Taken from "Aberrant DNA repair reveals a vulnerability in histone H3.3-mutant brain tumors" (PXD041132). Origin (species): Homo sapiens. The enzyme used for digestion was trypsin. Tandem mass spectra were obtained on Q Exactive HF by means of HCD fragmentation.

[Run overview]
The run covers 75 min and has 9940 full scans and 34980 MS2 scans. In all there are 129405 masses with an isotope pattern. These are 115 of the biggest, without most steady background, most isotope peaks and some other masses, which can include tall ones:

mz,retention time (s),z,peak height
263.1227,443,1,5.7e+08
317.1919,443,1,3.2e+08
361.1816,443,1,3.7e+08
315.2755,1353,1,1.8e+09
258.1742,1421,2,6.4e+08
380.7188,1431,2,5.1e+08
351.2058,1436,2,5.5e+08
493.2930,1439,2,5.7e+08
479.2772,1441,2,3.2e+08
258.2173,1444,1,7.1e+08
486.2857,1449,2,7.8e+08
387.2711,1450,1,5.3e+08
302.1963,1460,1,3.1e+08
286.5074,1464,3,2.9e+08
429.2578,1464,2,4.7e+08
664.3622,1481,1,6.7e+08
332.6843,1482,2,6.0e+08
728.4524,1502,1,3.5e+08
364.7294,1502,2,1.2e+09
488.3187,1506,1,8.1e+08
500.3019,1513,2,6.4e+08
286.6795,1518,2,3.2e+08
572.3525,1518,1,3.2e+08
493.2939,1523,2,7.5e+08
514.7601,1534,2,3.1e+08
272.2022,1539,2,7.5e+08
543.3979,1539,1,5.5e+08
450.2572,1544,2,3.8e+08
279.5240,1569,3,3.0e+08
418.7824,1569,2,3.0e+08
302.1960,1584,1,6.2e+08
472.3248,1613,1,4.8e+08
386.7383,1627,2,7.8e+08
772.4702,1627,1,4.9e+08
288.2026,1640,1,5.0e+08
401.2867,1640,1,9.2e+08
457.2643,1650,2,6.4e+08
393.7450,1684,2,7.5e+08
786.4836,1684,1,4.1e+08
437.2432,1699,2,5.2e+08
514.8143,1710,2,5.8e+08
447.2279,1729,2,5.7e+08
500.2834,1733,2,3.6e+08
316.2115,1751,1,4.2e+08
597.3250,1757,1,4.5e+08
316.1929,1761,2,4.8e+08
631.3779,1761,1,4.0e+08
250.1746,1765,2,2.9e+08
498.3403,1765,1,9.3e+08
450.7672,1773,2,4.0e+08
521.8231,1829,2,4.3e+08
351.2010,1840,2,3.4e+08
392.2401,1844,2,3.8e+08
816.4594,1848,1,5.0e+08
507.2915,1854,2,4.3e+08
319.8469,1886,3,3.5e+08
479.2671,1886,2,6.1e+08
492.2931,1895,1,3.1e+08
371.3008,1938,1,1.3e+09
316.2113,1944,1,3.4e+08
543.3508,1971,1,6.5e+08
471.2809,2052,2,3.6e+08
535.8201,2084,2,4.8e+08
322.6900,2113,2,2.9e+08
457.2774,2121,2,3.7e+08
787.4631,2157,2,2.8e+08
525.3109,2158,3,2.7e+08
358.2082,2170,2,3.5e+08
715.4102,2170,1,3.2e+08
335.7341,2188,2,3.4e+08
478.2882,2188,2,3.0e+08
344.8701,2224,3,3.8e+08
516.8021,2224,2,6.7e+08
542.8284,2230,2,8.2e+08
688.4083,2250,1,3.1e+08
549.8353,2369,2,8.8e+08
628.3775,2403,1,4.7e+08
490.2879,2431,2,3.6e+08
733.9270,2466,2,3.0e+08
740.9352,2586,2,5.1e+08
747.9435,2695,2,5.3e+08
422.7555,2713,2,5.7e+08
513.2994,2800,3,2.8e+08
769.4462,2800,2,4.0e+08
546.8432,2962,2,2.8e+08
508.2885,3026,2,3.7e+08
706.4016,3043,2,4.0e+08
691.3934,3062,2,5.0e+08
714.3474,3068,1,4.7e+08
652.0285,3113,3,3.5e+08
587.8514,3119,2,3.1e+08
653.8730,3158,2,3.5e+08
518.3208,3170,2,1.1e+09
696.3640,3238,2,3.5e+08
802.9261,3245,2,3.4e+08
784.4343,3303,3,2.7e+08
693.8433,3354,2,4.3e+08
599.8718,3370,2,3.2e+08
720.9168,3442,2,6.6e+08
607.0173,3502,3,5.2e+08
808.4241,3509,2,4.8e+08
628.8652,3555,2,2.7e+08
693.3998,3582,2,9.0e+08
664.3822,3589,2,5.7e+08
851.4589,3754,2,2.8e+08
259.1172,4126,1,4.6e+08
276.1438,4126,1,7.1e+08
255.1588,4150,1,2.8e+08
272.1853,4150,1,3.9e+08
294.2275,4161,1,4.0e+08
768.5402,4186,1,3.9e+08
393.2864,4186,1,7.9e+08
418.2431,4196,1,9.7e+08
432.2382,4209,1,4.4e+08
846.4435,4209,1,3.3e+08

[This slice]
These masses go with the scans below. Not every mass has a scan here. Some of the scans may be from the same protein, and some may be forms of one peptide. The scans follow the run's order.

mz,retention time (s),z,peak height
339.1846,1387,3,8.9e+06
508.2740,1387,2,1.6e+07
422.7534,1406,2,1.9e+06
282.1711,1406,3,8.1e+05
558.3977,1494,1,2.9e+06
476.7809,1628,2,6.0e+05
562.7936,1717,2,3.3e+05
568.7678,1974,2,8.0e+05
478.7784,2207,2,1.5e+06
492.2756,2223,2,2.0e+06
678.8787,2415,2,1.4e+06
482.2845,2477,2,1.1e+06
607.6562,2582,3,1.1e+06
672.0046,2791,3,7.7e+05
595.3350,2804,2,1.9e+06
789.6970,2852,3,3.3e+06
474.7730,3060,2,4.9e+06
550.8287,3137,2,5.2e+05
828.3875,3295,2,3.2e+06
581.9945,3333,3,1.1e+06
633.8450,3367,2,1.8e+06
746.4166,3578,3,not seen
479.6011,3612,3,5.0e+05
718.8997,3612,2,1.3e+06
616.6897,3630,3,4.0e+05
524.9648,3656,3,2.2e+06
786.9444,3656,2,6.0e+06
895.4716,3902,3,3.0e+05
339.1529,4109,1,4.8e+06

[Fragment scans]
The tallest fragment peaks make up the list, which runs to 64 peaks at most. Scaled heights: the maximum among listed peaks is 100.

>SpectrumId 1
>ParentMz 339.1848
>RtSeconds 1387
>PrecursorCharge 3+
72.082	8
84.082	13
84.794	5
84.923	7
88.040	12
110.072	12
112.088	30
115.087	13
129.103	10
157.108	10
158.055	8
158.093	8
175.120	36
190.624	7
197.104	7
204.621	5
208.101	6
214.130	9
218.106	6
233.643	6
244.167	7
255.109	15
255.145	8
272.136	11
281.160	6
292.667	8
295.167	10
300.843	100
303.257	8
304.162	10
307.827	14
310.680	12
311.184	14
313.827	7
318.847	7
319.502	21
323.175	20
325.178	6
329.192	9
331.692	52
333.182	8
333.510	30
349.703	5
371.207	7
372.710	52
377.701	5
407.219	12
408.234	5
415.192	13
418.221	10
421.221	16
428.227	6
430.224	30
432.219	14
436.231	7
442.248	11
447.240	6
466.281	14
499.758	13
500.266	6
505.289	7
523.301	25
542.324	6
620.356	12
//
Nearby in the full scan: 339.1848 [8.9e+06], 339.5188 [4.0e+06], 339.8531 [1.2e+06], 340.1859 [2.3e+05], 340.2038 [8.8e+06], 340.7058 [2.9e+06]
Potential peptides:
- DRVGRQER 99%
Protein: RNA-binding motif protein, X chromosome (RBMX, P38159) (or a close relative)
Ion assignments:
y1	175.120
y2	304.162
y3	432.219
y5^2	323.175
y6^2	372.710
y7^3	300.843
b2	272.136
b3	371.207
b4	428.227
b5^2	292.667
b7^2	421.221
y1-H2O	157.108
y1-NH3	158.093
y3-NH3	415.192
y3-NH3^2	208.101
y7-NH3^2	442.248
b2-NH3	255.109
a1	88.040
precursor-H2O^3	333.182
precursor-NH3^3	333.510
Imm-V	72.082
Imm-R-NH3	112.088

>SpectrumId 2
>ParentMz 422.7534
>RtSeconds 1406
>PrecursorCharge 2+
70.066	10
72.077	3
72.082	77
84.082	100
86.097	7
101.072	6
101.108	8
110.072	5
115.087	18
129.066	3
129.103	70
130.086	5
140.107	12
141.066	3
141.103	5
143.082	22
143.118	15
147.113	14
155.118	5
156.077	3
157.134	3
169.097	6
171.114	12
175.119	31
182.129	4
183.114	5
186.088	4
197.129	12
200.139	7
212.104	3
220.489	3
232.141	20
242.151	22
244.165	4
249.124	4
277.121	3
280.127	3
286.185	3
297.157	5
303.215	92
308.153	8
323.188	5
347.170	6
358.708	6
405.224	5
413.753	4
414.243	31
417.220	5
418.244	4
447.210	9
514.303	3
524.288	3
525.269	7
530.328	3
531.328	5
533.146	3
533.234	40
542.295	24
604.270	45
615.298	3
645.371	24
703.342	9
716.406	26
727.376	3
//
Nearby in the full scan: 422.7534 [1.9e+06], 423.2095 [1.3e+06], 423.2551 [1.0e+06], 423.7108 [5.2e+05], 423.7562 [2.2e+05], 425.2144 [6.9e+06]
Potential peptides:
- KANLDKR 99%
Protein: eIF5-mimic protein 1 (BZW2, Q9Y6E2)
Ion assignments:
y1	175.119
y2	303.215
y3	418.244
y4	531.328
y5	645.371
y5^2	323.188
y6	716.406
y6^2	358.708
b2	200.139
b5	542.295
y4-NH3	514.303
b2-H2O	182.129
b2-NH3	183.114
b3-NH3	297.157
b5-H2O	524.288
b5-NH3	525.269
a1	101.108
a3	286.185
precursor-H2O^2	413.753
precursor-NH3^2	414.243
Imm-K-NH3	84.082
Imm-L/I	86.097
Likely co-fragmented peptide: AAVAGEDGR, 2+, precursor 423.21. Ions: b2 143.082, y2 232.141, b3 242.151, y3 347.170, y5 533.234, y6 604.270, y7 703.342

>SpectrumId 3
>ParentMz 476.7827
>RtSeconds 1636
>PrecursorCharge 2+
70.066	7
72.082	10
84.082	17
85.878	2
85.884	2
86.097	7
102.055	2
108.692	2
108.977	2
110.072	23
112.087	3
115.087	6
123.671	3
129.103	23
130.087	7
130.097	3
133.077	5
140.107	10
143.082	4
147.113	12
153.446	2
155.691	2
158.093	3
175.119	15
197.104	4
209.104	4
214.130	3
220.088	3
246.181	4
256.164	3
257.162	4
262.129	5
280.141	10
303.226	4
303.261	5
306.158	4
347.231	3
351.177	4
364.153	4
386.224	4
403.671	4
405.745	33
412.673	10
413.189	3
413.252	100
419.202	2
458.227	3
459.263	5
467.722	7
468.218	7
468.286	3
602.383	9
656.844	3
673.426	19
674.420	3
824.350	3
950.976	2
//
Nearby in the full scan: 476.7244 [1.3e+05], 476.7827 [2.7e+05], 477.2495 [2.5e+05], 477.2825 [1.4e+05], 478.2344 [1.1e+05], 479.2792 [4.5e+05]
Potential peptides:
- AAHAAK[+56.0262]TVK 85%
Protein: Phosphatidylinositol 5-phosphate 4-kinase type-2 alpha (PIP4K2A, P48426) (or a close relative)
Ion assignments:
y1	147.113
y2	246.181
y3	347.231
y5	602.383
y6	673.426
y7^2	405.745
b2	143.082
b3	280.141
b4	351.177
y1-H2O	129.103
y1-NH3	130.087
b3-H2O	262.129
a2	115.087
Imm-V	72.082
Imm-K-NH3	84.082
Imm-H	110.072

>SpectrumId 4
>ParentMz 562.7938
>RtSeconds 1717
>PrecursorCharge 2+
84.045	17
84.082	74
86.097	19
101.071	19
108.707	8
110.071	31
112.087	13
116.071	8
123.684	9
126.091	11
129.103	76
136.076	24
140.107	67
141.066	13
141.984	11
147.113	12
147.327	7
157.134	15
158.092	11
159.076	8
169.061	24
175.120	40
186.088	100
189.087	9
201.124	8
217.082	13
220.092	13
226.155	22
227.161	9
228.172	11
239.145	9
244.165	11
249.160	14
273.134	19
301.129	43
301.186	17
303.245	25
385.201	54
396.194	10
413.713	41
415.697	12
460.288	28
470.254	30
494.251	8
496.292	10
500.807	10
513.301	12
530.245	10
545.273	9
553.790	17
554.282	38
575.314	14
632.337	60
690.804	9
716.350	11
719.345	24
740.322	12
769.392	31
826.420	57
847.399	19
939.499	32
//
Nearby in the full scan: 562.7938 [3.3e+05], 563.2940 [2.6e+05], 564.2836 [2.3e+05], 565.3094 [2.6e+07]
Potential peptides:
- GQLGHGDTK[+56.0262]R 85%
Protein: Protein RCC2 (RCC2, Q9P258)
Ion assignments:
y1	175.120
y3	460.288
y4	575.314
y5	632.337
y6	769.392
y6^2	385.201
y7	826.420
y7^2	413.713
y8	939.499
y8^2	470.254
b2	186.088
b2-NH3	169.061
a2	158.092
precursor-H2O^2	553.790
precursor-NH3^2	554.282
int DT-CO	189.087
int DT	217.082
Imm-Q-NH3	84.045
Imm-L/I	86.097
Imm-Q	101.071
Imm-H	110.071
Imm-R-NH3	112.087

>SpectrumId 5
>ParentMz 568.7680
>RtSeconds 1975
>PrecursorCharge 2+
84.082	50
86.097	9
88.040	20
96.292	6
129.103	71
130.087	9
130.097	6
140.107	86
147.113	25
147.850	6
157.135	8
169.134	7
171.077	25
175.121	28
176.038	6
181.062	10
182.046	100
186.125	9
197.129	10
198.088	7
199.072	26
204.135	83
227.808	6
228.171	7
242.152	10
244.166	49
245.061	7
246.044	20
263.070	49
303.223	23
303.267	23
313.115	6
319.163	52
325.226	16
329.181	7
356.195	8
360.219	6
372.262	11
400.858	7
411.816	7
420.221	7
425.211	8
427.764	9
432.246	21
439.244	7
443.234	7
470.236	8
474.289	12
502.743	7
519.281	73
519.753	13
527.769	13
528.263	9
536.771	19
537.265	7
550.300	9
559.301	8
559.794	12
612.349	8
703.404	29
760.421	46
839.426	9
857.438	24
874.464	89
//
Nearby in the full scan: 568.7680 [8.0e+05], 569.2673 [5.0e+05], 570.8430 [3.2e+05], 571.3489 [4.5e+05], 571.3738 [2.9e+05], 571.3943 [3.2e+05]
Potential peptides:
- DM[+15.9949]NGK[+56.0262]SLDGK 90%
Protein: RNA-binding motif protein, X chromosome (RBMX, P38159) (or a close relative)
Ion assignments:
y1	147.113
y2	204.135
y3	319.163
y4	432.246
y5	519.281
y6	703.404
y7	760.421
y8	874.464
b2	263.070
y1-H2O	129.103
y1-NH3	130.087
y2-H2O	186.125
y8-NH3	857.438
y9-NH3^2	502.743
b2-CH4SO	199.072
b2-H2O	245.061
b3-CH4SO	313.115
a1	88.040
precursor-CH4SO^2	536.771
int GK[+56.0262]S	329.181
int NGK[+56.0262]	356.195
Imm-K-NH3	84.082
Imm-L/I	86.097

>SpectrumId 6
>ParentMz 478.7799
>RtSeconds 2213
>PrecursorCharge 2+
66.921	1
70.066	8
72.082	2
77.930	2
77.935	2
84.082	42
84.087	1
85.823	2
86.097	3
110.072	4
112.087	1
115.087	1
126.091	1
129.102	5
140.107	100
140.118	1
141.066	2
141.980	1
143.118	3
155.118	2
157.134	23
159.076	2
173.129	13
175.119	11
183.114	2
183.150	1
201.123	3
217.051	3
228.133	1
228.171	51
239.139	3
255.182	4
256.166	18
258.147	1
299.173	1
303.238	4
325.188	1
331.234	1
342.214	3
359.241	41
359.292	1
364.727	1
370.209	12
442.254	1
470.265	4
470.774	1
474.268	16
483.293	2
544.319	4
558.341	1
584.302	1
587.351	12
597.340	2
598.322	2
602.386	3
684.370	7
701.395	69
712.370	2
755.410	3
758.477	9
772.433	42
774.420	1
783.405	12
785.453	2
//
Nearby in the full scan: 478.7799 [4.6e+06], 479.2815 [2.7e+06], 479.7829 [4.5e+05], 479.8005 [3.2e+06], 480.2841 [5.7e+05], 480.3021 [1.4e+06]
Potential peptides:
- K[+56.0262]ANLDK[+56.0262]R 85%
Protein: eIF5-mimic protein 1 (BZW2, Q9Y6E2)
Ion assignments:
y1	175.119
y2	359.241
y3	474.268
y4	587.351
y5	701.395
y6	772.433
b2	256.166
b3	370.209
b4	483.293
b5	598.322
y5-NH3	684.370
y6-NH3	755.410
b2-NH3	239.139
a1	157.134
a2	228.171
a3	342.214
precursor-NH3^2	470.265
int NL	228.133
int ANL	299.173
Imm-L/I	86.097
Imm-R-NH3	112.087

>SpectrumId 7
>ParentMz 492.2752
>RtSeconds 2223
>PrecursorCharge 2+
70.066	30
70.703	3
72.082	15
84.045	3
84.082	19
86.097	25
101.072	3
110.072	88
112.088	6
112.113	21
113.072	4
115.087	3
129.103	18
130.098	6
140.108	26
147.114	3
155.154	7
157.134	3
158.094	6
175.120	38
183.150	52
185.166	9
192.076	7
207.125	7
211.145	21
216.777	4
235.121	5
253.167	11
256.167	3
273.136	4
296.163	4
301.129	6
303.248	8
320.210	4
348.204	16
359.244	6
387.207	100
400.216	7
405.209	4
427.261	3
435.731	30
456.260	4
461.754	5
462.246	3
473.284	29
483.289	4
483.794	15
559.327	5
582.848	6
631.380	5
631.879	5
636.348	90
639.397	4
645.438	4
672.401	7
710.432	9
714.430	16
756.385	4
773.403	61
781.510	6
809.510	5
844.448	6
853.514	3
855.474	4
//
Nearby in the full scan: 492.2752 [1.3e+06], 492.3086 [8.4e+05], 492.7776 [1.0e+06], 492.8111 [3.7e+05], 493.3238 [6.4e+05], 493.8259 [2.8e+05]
Potential peptides:
- LPHYNK[+56.0262]R 90%
Protein: Histone H2B type F-S (H2BC12L, P57053)
Ion assignments:
y1	175.120
y2	359.244
y3	473.284
y4	636.348
y5	773.403
y5^2	387.207
y6^2	435.731
b2	211.145
b3	348.204
y1-NH3	158.094
y3-NH3	456.260
y5-NH3	756.385
a2	183.150
a3	320.210
int PH-CO	207.125
int PH	235.121
int HY-CO	273.136
int HY	301.129
Imm-P	70.066
Imm-L/I	86.097
Imm-H	110.072
Imm-R-NH3	112.088

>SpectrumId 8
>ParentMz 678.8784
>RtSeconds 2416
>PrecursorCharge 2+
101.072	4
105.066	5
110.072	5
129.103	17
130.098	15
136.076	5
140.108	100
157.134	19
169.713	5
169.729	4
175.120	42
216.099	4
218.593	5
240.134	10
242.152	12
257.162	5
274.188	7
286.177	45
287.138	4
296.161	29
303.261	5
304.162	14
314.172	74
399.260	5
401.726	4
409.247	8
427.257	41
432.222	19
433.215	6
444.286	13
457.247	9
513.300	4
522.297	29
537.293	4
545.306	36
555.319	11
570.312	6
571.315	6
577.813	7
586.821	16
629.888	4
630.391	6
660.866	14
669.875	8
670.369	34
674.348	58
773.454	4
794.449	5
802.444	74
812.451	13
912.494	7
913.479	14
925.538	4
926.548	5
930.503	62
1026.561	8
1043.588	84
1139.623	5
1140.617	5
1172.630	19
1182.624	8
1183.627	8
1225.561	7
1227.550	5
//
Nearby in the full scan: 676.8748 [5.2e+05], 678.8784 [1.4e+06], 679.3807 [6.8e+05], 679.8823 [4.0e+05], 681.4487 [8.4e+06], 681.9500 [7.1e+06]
Potential peptides:
- K[+56.0262]ELQKELQER 45%
- [+56.0262]-KELQKELQER 40%
The peaks do not settle the modification site.
Protein: eIF5-mimic protein 1 (BZW2, Q9Y6E2)
Ion assignments (top candidate):
y1	175.120
y2	304.162
y3	432.222
y4	545.306
y5	674.348
y6	802.444
y6^2	401.726
y7	930.503
y8	1043.588
y8^2	522.297
y9	1172.630
y9^2	586.821
b2	314.172
b3	427.257
b4	555.319
b6	812.451
b7	925.538
y2-NH3	287.138
y7-H2O	912.494
y7-NH3	913.479
y7-NH3^2	457.247
y8-NH3	1026.561
y9-H2O^2	577.813
b2-H2O	296.161
b3-H2O	409.247
b6-H2O	794.449
a1	157.134
a2	286.177
a3	399.260
precursor-H2O^2	669.875
precursor-NH3^2	670.369
int LQ	242.152
int QK	257.162
Imm-Q	101.072
b7+i	926.548

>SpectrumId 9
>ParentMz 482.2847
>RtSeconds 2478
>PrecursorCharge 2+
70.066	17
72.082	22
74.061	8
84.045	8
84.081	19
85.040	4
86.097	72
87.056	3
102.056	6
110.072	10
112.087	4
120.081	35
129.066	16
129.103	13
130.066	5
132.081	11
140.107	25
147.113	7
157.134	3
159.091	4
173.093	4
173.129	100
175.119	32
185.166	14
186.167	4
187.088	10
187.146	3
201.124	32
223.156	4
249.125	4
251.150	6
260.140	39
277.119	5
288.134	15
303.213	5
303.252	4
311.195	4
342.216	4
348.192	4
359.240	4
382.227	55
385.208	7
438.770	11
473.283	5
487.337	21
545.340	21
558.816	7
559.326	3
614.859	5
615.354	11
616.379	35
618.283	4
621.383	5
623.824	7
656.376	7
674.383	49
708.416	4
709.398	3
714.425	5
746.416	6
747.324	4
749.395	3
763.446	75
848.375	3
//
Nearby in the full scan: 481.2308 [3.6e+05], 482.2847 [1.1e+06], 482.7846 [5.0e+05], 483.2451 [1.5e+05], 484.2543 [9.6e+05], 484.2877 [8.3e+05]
Potential peptides:
- SLFEKK[+56.0262]R 85%
- SLFEK[+56.0262]KR 5%
The peaks do not settle the modification site.
Protein: Matrin-3 (MATR3, P43243)
Ion assignments (top candidate):
y1	175.119
y2	359.240
y3	487.337
y4	616.379
y5	763.446
y5^2	382.227
y6^2	438.770
b2	201.124
b3	348.192
y2-NH3	342.216
y5-NH3	746.416
a2	173.129
precursor-H2O^2	473.283
int FE-CO	249.125
int FE	277.119
Imm-E-H2O	84.045
Imm-K-NH3	84.081
Imm-L/I	86.097
Imm-E	102.056
Imm-R-NH3	112.087
Imm-F	120.081

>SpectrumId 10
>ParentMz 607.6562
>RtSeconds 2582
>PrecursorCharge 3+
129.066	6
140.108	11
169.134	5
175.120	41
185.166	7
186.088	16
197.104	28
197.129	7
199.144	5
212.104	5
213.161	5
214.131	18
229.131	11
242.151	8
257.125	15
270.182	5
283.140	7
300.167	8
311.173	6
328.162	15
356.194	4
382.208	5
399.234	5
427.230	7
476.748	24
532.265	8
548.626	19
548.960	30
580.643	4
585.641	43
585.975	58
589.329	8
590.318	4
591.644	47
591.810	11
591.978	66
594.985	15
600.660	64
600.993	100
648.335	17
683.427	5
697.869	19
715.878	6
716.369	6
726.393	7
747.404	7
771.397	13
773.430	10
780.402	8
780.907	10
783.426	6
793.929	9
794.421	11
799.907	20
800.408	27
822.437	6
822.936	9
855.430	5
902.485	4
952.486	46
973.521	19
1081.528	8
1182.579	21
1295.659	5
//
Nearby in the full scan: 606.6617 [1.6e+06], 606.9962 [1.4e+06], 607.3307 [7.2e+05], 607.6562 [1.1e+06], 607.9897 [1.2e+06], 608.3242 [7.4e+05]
Potential peptides:
- AGGAAVVITEPEHTK[+56.0262]ER 90%
Protein: Protein RCC2 (RCC2, Q9P258)
Ion assignments:
y1	175.120
y4	589.329
y5	726.393
y6	855.430
y7	952.486
y7^2	476.748
y8	1081.528
y9	1182.579
y10	1295.659
y10^2	648.335
y11^2	697.869
y12^2	747.404
b2	129.066
b3	186.088
b4	257.125
b5	328.162
b6	427.230
y8-H2O^2	532.265
a4	229.131
a5	300.167
a6	399.234
int AAV	242.151
int AVV	270.182

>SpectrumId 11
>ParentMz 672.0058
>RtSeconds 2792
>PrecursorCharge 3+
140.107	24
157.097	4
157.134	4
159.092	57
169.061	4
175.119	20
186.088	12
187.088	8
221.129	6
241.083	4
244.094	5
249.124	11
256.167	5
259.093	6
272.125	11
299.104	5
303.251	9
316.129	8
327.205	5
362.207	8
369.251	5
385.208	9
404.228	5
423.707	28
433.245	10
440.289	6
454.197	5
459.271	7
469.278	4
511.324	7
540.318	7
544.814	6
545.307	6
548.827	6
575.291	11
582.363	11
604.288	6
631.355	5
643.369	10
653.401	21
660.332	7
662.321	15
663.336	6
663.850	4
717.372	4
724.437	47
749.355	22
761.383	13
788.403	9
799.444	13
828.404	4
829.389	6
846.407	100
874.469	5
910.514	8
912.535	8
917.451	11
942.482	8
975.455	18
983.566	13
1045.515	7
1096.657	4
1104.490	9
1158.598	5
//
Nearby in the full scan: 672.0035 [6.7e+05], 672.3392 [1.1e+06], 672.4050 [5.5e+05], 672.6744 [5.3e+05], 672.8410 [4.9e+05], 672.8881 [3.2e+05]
Potential peptides:
- K[+56.0262]K[+56.0262]AAAAAWEEPSSGNGTAR 60%
- [+56.0262]-KK[+56.0262]AAAAAWEEPSSGNGTAR 30%
The peaks do not settle the modification site.
Protein: Protein RCC2 (RCC2, Q9P258)
Ion assignments (top candidate):
y1	175.119
y4	404.228
y6	575.291
y7	662.321
y8	749.355
y9	846.407
y9^2	423.707
y10	975.455
y11	1104.490
b2	369.251
b3	440.289
b4	511.324
b4^2	256.167
b5	582.363
b6	653.401
b6^2	327.205
b7	724.437
b8	910.514
y9-H2O	828.404
y9-NH3	829.389
a1	157.134
int EE-H2O	241.083
int EE	259.093
int PSS	272.125
int WE	316.129
Imm-W	159.092

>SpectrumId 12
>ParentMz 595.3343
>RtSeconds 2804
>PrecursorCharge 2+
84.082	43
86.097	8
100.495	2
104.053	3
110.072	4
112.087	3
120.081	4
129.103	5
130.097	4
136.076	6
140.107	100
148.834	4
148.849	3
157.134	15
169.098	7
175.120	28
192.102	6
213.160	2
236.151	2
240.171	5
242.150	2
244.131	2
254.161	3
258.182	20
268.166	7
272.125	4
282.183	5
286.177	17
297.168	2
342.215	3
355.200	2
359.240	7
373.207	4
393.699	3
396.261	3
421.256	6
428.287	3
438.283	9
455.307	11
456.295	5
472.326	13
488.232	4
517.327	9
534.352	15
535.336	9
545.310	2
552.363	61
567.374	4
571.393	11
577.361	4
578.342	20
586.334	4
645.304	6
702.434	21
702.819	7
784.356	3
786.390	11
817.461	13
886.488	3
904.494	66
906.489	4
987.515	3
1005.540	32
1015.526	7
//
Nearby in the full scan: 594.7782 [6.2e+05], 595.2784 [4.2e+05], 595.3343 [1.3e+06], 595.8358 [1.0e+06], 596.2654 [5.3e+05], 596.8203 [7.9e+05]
Potential peptides:
- K[+56.0262]TSDMVLK[+56.0262]R 90%
Protein: Kinetochore-associated protein NSL1 homolog (NSL1, Q96IY1)
Ion assignments:
y1	175.120
y2	359.240
y3	472.326
y4	571.393
y5	702.434
y6	817.461
y7	904.494
y8	1005.540
b2	286.177
b3	373.207
b4	488.232
y2-NH3	342.215
y7-H2O	886.488
b2-H2O	268.166
b3-H2O	355.200
a1	157.134
a2	258.182
precursor-H2O^2	586.334
int VL	213.160
Imm-L/I	86.097
Imm-M	104.053
Imm-R-NH3	112.087

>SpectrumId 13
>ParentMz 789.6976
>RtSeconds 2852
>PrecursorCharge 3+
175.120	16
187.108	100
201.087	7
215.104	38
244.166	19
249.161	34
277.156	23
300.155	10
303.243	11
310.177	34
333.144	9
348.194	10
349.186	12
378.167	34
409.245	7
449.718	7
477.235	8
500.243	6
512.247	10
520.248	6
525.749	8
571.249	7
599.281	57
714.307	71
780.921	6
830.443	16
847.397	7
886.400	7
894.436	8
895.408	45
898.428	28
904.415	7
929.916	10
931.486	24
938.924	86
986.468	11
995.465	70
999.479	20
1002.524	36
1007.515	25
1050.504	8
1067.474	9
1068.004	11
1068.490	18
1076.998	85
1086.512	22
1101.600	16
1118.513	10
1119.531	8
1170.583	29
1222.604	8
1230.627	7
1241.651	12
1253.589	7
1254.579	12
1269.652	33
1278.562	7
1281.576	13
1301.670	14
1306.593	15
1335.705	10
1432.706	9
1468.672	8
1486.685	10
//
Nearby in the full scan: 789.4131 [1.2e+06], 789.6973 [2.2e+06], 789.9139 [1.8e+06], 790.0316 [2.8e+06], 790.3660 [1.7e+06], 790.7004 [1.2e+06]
Potential peptides:
- DVYLSPRDDGYSTK[+56.0262]DSYSSR 90%
Protein: RNA-binding motif protein, X chromosome (RBMX, P38159) (or a close relative)
Ion assignments:
y1	175.120
y3	349.186
y4	512.247
y5	599.281
y6	714.307
y7	898.428
y7^2	449.718
y8	999.479
y8^2	500.243
y9	1086.512
y11	1306.593
y15^2	895.408
y16^2	938.924
y17^2	995.465
y18^2	1076.998
b2	215.104
b3	378.167
b10	1118.513
b11	1281.576
y9-H2O	1068.490
y15-H2O^2	886.400
y16-H2O^2	929.916
y17-H2O^2	986.468
a2	187.108
a11	1253.589
int YL-CO	249.161
int YL	277.156
int K[+56.0262]D	300.155

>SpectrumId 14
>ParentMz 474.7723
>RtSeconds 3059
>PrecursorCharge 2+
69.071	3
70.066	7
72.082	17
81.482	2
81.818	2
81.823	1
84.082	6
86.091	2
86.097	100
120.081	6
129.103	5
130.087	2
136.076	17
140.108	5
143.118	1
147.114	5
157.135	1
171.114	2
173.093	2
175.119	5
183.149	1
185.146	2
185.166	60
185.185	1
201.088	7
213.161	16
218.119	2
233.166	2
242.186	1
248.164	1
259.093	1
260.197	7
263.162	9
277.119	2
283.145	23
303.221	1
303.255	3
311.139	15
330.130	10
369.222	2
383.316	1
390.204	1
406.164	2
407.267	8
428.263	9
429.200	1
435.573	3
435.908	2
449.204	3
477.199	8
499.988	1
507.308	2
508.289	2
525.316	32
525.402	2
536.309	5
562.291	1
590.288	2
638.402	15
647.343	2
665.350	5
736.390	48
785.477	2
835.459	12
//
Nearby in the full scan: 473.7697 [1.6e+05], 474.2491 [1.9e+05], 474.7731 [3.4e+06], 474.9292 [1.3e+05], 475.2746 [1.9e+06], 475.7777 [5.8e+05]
Potential peptides:
- IVAEEFLK 99%
Protein: Actin-related protein 2/3 complex subunit 4 (ARPC4, P59998)
Ion assignments:
y1	147.114
y2	260.197
y3	407.267
y4	536.309
y5	665.350
y6	736.390
y7	835.459
b2	213.161
y1-H2O	129.103
y1-NH3	130.087
y2-H2O	242.186
y5-H2O	647.343
a2	185.166
int VA-CO	143.118
int VA	171.114
int AE-CO	173.093
int AE	201.088
int EE	259.093
int EF	277.119
int AEE	330.130
int EFL	390.204
int EEF	406.164
int VAEE	429.200
int AEEF	477.199
Imm-V	72.082
Imm-K-NH3	84.082
Imm-L/I	86.097
Imm-F	120.081

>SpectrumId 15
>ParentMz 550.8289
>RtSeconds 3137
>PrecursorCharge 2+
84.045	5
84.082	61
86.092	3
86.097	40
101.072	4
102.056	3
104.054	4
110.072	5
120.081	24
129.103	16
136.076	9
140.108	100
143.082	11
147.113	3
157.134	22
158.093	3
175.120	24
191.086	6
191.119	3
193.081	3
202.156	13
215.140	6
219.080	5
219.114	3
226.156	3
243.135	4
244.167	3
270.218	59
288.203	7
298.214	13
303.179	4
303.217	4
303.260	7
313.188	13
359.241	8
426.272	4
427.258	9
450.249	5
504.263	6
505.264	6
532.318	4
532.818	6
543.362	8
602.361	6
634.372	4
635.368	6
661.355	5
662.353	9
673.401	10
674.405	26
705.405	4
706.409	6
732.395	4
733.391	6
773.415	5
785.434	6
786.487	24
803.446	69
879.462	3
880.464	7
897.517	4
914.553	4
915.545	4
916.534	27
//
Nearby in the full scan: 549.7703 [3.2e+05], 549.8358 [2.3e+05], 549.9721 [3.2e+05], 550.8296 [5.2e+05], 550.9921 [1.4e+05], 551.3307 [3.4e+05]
Potential peptides:
- K[+56.0262]LEMK[+56.0262]ALR 90%
Protein: FAST kinase domain-containing protein 2, mitochondrial (FASTKD2, Q9NYY8)
Ion assignments:
y1	175.120
y2	288.203
y3	359.241
y4	543.362
y5	674.405
y6	803.446
y7	916.534
b2	298.214
b3	427.258
y1-NH3	158.093
y6-H2O	785.434
a1	157.134
a2	270.218
int LE-CO	215.140
int LE	243.135
Imm-E-H2O	84.045
Imm-L/I	86.097
Imm-E	102.056
Imm-M	104.054

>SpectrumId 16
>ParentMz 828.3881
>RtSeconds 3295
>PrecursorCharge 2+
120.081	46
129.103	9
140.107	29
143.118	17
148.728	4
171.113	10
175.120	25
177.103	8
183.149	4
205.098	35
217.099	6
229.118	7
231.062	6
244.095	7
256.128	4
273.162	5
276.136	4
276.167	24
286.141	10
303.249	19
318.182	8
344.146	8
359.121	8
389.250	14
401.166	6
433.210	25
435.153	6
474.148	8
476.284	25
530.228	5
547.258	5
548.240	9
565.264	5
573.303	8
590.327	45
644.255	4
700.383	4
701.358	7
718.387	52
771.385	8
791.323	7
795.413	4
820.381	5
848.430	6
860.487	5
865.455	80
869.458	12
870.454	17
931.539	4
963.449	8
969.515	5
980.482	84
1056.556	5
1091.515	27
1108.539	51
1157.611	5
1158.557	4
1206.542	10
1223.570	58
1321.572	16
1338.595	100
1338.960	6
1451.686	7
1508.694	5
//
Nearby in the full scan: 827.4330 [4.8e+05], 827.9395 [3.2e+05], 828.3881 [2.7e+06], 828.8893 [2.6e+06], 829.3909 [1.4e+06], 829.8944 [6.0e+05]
Potential peptides:
- FGIDDQDFQNSLTR 99%
Protein: Phosphatidylinositol 5-phosphate 4-kinase type-2 alpha (PIP4K2A, P48426)
Ion assignments:
y1	175.120
y2	276.167
y3	389.250
y4	476.284
y5	590.327
y6	718.387
y7	865.455
y8	980.482
y9	1108.539
y10	1223.570
y11	1338.595
y12	1451.686
y13	1508.694
b2	205.098
b3	318.182
b4	433.210
b5	548.240
b7	791.323
y5-NH3	573.303
y6-NH3	701.358
y7-NH3	848.430
y8-NH3	963.449
y9-NH3	1091.515
y10-NH3	1206.542
y11-NH3	1321.572
b5-H2O	530.228
a2	177.103
int GI-CO	143.118
int GI	171.113
int ID	229.118
int DD	231.062
int DQ	244.095
int FQ	276.136
int GID	286.141
int IDD	344.146
int DDQ	359.121
int GIDD	401.166
int DDQD	474.148
Imm-F	120.081

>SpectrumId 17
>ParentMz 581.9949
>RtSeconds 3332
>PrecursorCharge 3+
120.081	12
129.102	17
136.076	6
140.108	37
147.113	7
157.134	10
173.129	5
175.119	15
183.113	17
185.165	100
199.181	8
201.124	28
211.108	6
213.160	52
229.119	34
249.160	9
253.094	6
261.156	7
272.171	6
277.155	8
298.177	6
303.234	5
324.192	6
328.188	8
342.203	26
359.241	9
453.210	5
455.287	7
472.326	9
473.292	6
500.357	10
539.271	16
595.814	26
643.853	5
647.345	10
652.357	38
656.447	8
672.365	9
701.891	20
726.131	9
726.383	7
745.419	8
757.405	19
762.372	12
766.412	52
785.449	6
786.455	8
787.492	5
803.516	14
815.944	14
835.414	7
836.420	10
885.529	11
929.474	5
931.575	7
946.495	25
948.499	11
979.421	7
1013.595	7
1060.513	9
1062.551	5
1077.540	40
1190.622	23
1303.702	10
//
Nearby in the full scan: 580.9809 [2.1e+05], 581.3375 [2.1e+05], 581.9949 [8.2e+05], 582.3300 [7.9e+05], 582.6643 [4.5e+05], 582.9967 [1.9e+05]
Potential peptides:
- IVEVLLMK[+56.0262]DRETNK 90%
Protein: RNA-binding motif protein, X chromosome (RBMX, P38159) (or a close relative)
Ion assignments:
y1	147.113
y2	261.156
y5	647.345
y6	762.372
y7	946.495
y8	1077.540
y8^2	539.271
y9	1190.622
y9^2	595.814
y10	1303.702
y10^2	652.357
y11^2	701.891
y12^2	766.412
y13^2	815.944
b2	213.160
b3	342.203
y1-H2O	129.102
y7-NH3	929.474
y8-NH3	1060.513
y12-H2O^2	757.405
b3-H2O	324.192
a2	185.165
int VE-CO	201.124
int VE-H2O	211.108
int VE	229.119
int VEV	328.188
int EVLL	455.287

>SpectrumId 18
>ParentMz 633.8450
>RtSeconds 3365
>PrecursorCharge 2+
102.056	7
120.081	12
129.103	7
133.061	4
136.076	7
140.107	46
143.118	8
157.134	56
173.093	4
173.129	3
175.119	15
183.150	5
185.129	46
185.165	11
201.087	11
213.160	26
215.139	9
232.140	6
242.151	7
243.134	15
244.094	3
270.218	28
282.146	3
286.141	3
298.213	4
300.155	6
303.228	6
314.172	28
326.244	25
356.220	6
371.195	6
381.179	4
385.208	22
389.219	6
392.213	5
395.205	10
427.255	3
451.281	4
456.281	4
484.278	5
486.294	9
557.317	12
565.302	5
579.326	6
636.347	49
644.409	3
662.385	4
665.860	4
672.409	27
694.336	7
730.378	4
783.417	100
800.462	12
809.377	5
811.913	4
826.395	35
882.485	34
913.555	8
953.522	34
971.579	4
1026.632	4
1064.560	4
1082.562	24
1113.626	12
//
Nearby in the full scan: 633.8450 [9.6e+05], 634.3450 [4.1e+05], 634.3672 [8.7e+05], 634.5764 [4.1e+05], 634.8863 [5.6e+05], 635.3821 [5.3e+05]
Potential peptides:
- ALEAVFGK[+56.0262]YGR 90%
Protein: RNA-binding motif protein, X chromosome (RBMX, P38159)
Ion assignments:
y1	175.119
y2	232.140
y3	395.205
y4	579.326
y5	636.347
y6	783.417
y6^2	392.213
y7	882.485
y8	953.522
y9	1082.562
b2	185.129
b3	314.172
b4	385.208
b5	484.278
y9-H2O	1064.560
a2	157.134
a5	456.281
int EA-CO	173.093
int EA	201.087
int LE-CO	215.139
int GK[+56.0262]	242.151
int LE	243.134
int EAV-H2O	282.146
int EAV	300.155
int FGK[+56.0262]	389.219
Imm-E	102.056
Imm-F	120.081
Imm-Y	136.076

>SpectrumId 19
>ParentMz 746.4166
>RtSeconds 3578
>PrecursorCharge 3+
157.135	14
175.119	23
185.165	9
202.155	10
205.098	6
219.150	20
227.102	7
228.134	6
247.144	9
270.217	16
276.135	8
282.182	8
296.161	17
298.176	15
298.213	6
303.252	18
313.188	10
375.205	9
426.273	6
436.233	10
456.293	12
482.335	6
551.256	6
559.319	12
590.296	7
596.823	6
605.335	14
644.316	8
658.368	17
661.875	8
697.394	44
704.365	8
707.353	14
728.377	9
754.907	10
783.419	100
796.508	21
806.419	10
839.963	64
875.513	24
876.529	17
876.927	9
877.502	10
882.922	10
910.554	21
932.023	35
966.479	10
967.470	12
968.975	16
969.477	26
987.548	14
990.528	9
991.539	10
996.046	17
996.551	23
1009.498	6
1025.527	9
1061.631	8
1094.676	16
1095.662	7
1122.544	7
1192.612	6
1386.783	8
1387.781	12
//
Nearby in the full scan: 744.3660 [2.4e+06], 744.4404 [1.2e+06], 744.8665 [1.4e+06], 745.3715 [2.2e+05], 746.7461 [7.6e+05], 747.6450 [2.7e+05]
Potential peptides:
- FVQK[+56.0262]LGDALPEEIREPALR 90%
Protein: Kinetochore-associated protein NSL1 homolog (NSL1, Q96IY1)
Ion assignments:
y1	175.119
y4	456.293
y10^2	605.335
y11^2	661.875
y12^2	697.394
y13^2	754.907
y14^2	783.419
y15^2	839.963
y16^2	932.023
y17^2	996.046
b2	247.144
b3	375.205
b4	559.319
y10-NH3^2	596.823
a2	219.150
int PE	227.102
int VQ	228.134
int K[+56.0262]L-CO	270.217
int ALP	282.182
int K[+56.0262]L	298.213
int QK[+56.0262]	313.188
int QK[+56.0262]L	426.273
y17^2+i	996.551

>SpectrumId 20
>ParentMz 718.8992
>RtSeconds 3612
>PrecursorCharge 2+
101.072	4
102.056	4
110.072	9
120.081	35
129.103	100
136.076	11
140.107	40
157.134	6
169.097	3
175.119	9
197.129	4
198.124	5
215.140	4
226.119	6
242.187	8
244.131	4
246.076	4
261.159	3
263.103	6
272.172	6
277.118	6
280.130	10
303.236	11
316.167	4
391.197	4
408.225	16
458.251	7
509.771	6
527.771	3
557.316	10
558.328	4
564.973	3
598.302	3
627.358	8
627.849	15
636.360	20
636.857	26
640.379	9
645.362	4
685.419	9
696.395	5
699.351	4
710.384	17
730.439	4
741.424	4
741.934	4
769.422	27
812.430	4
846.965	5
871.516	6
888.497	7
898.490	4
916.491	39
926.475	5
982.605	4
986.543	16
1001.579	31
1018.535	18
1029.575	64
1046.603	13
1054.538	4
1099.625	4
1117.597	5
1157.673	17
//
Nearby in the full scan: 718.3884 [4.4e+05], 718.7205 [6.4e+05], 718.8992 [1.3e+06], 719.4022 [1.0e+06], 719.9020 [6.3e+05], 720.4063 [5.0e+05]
Potential peptides:
- ARIVAEEFLKNF 98%
Protein: Actin-related protein 2/3 complex subunit 4 (ARPC4, P59998)
Ion assignments:
y2	280.130
y3	408.225
b6	640.379
b7	769.422
b8	916.491
b9	1029.575
b10	1157.673
b11^2	636.360
y2-NH3	263.103
y3-NH3	391.197
b11-H2O^2	627.358
b11-NH3^2	627.849
a7	741.424
a8	888.497
a9	1001.579
precursor-NH3^2	710.384
Imm-E	102.056
Imm-F	120.081
b11^2+i	636.857

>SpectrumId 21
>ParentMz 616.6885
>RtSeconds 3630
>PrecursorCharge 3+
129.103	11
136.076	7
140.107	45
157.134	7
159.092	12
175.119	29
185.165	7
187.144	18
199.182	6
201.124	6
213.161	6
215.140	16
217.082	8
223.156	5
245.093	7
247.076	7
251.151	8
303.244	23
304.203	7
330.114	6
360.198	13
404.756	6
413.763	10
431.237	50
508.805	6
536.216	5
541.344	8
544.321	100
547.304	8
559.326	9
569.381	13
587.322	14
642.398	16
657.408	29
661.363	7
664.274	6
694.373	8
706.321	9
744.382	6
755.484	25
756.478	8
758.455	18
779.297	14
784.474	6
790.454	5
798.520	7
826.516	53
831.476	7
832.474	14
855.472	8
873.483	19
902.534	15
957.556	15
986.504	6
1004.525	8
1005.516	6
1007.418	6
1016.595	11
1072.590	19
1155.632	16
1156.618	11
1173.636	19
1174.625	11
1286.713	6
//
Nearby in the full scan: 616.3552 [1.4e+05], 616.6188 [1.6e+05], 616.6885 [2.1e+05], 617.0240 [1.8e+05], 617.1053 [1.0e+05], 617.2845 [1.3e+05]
Potential peptides:
- TRVK[+56.0262]TLAM[+15.9949]DTILANAR picked at isotope +2 90%
Protein: Glucosamine-6-phosphate deaminase 1 (GNPDA1, P46926)
Ion assignments:
y1	175.119
y3	360.198
y4	431.237
y5	544.321
y6	657.408
y7	758.455
y8	873.483
b4	541.344
b5	642.398
b6	755.484
b7	826.516
b7^2	413.763
y8-H2O	855.472
b7-H2O^2	404.756
a7	798.520
int TL-CO	187.144
int TL	215.140
int DT	217.082

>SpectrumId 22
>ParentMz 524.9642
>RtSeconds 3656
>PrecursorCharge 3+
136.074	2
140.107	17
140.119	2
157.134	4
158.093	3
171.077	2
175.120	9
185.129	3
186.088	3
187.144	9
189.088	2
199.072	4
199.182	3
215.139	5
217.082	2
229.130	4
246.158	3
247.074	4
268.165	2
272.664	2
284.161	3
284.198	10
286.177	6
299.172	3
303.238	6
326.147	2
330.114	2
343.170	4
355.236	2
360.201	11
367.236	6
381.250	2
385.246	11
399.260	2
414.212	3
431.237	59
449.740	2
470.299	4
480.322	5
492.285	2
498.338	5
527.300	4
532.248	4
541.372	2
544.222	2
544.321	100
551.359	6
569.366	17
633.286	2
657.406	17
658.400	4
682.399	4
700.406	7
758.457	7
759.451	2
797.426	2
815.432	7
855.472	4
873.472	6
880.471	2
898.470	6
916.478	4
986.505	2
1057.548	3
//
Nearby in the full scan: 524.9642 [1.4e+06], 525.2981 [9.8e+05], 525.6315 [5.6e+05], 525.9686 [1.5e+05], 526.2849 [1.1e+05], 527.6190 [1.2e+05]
Potential peptides:
- VK[+56.0262]TLAMDTILANAR 85%
Protein: Glucosamine-6-phosphate deaminase 1 (GNPDA1, P46926)
Ion assignments:
y1	175.120
y2	246.158
y3	360.201
y4	431.237
y5	544.321
y5^2	272.664
y6	657.406
y7	758.457
y8	873.472
b2	284.198
b3	385.246
b5	569.366
b6	700.406
b7	815.432
b8	916.478
y1-NH3	158.093
y2-NH3	229.130
y3-NH3	343.170
y4-NH3	414.212
y5-NH3	527.300
y8-H2O	855.472
y9-H2O	986.505
y10-H2O	1057.548
b3-H2O	367.236
b4-H2O	480.322
b5-H2O	551.359
b6-H2O	682.399
b7-H2O	797.426
b8-H2O	898.470
b8-H2O^2	449.740
a5	541.372
int LA-CO	157.134
int LA	185.129
int AN	186.088
int TL-CO	187.144
int DT-CO	189.088
int DT-H2O	199.072
int TL	215.139
int DT	217.082
int MD	247.074
int K[+56.0262]T-H2O	268.165
int K[+56.0262]T	286.177
int LAN	299.172
int K[+56.0262]TL-H2O	381.250
int K[+56.0262]TL	399.260
int K[+56.0262]TLA	470.299

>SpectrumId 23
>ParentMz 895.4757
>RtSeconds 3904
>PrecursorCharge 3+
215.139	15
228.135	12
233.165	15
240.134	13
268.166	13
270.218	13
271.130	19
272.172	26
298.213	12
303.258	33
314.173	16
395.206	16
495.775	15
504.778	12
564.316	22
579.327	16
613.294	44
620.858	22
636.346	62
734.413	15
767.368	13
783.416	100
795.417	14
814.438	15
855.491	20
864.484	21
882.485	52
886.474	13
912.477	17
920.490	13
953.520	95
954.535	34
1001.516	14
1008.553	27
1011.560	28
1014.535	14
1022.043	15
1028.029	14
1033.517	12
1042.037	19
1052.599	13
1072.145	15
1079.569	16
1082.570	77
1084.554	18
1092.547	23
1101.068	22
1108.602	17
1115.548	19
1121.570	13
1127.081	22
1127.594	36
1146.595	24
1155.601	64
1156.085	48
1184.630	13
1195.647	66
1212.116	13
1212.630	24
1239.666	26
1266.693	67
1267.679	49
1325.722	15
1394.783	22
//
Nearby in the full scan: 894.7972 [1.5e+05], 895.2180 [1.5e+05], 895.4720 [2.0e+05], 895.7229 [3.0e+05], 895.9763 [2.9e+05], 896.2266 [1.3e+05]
Potential peptides:
- LFIGGLNTETNEKALEAVFGK[+56.0262]YGR picked at isotope +1 90%
Protein: RNA-binding motif protein, X chromosome (RBMX, P38159)
Ion assignments:
y3	395.206
y4	579.327
y5	636.346
y6	783.416
y7	882.485
y8	953.520
y9	1082.570
y10	1195.647
y11	1266.693
y12	1394.783
y18^2	1042.037
y20^2	1127.081
y21^2	1155.601
y22^2	1212.116
y18-NH3^2	1033.517
y21-H2O^2	1146.595
a2	233.165
int LN	228.135
int ALE	314.173

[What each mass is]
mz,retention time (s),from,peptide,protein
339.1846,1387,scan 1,DRVGRQER,RBMX (or a close relative)
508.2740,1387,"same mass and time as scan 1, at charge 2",DRVGRQER,RBMX (or a close relative)
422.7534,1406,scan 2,KANLDKR,BZW2
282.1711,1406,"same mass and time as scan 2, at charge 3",KANLDKR,BZW2
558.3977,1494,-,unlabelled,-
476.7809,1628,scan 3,AAHAAK[+56.0262]TVK,PIP4K2A (or a close relative)
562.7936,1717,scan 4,GQLGHGDTK[+56.0262]R,RCC2
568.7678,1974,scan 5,DM[+15.9949]NGK[+56.0262]SLDGK,RBMX (or a close relative)
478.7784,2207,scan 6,K[+56.0262]ANLDK[+56.0262]R,BZW2
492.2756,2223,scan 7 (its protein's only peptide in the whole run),LPHYNK[+56.0262]R,H2BC12L (rests on one peptide)
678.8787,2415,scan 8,K[+56.0262]ELQKELQER (site uncertain),BZW2
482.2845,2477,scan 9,SLFEKK[+56.0262]R (site uncertain),MATR3
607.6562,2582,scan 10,AGGAAVVITEPEHTK[+56.0262]ER,RCC2
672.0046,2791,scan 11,K[+56.0262]K[+56.0262]AAAAAWEEPSSGNGTAR (site uncertain),RCC2
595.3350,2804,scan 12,K[+56.0262]TSDMVLK[+56.0262]R,NSL1
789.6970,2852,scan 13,DVYLSPRDDGYSTK[+56.0262]DSYSSR,RBMX (or a close relative)
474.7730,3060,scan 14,IVAEEFLK,ARPC4
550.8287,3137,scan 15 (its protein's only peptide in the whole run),K[+56.0262]LEMK[+56.0262]ALR,FASTKD2 (rests on one peptide)
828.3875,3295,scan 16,FGIDDQDFQNSLTR,PIP4K2A
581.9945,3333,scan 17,IVEVLLMK[+56.0262]DRETNK,RBMX (or a close relative)
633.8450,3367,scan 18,ALEAVFGK[+56.0262]YGR,RBMX
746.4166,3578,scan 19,FVQK[+56.0262]LGDALPEEIREPALR,NSL1
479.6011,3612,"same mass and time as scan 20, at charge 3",ARIVAEEFLKNF,ARPC4
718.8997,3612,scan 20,ARIVAEEFLKNF,ARPC4
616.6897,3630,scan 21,TRVK[+56.0262]TLAM[+15.9949]DTILANAR picked at isotope +2,GNPDA1
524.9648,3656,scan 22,VK[+56.0262]TLAMDTILANAR,GNPDA1
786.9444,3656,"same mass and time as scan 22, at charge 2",VK[+56.0262]TLAMDTILANAR,GNPDA1
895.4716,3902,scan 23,LFIGGLNTETNEKALEAVFGK[+56.0262]YGR picked at isotope +1,RBMX
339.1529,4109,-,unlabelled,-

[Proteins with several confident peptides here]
- Scans 1, 5, 13, 17, 18 and 23: 6 peptides of RNA-binding motif protein, X chromosome (RBMX, P38159). These scans cover residues 10-47, 68-77, 204-223 and 340-347 of its 391 residues. 4 of the peptides could also come from a close relative.
- Scans 2, 6 and 8: 2 peptides of eIF5-mimic protein 1 (BZW2, Q9Y6E2). These scans cover residues 209-215 and 256-265 of its 419 residues.
- Scans 3 and 16: 2 peptides of Phosphatidylinositol 5-phosphate 4-kinase type-2 alpha (PIP4K2A, P48426). These scans cover residues 105-118 and 370-378 of its 406 residues. 1 of the peptides could also come from a close relative.
- Scans 4, 10 and 11: 3 peptides of Protein RCC2 (RCC2, Q9P258). These scans cover residues 4-22, 78-94 and 180-189 of its 522 residues.
- Scans 12 and 19: 2 peptides of Kinetochore-associated protein NSL1 homolog (NSL1, Q96IY1). These scans cover residues 56-74 and 250-258 of its 281 residues.
- Scans 14 and 20: 2 peptides of Actin-related protein 2/3 complex subunit 4 (ARPC4, P59998). These scans cover residues 157-168 of its 168 residues.
- Scans 21 and 22: 2 peptides of Glucosamine-6-phosphate deaminase 1 (GNPDA1, P46926). These scans cover residues 157-172 of its 289 residues.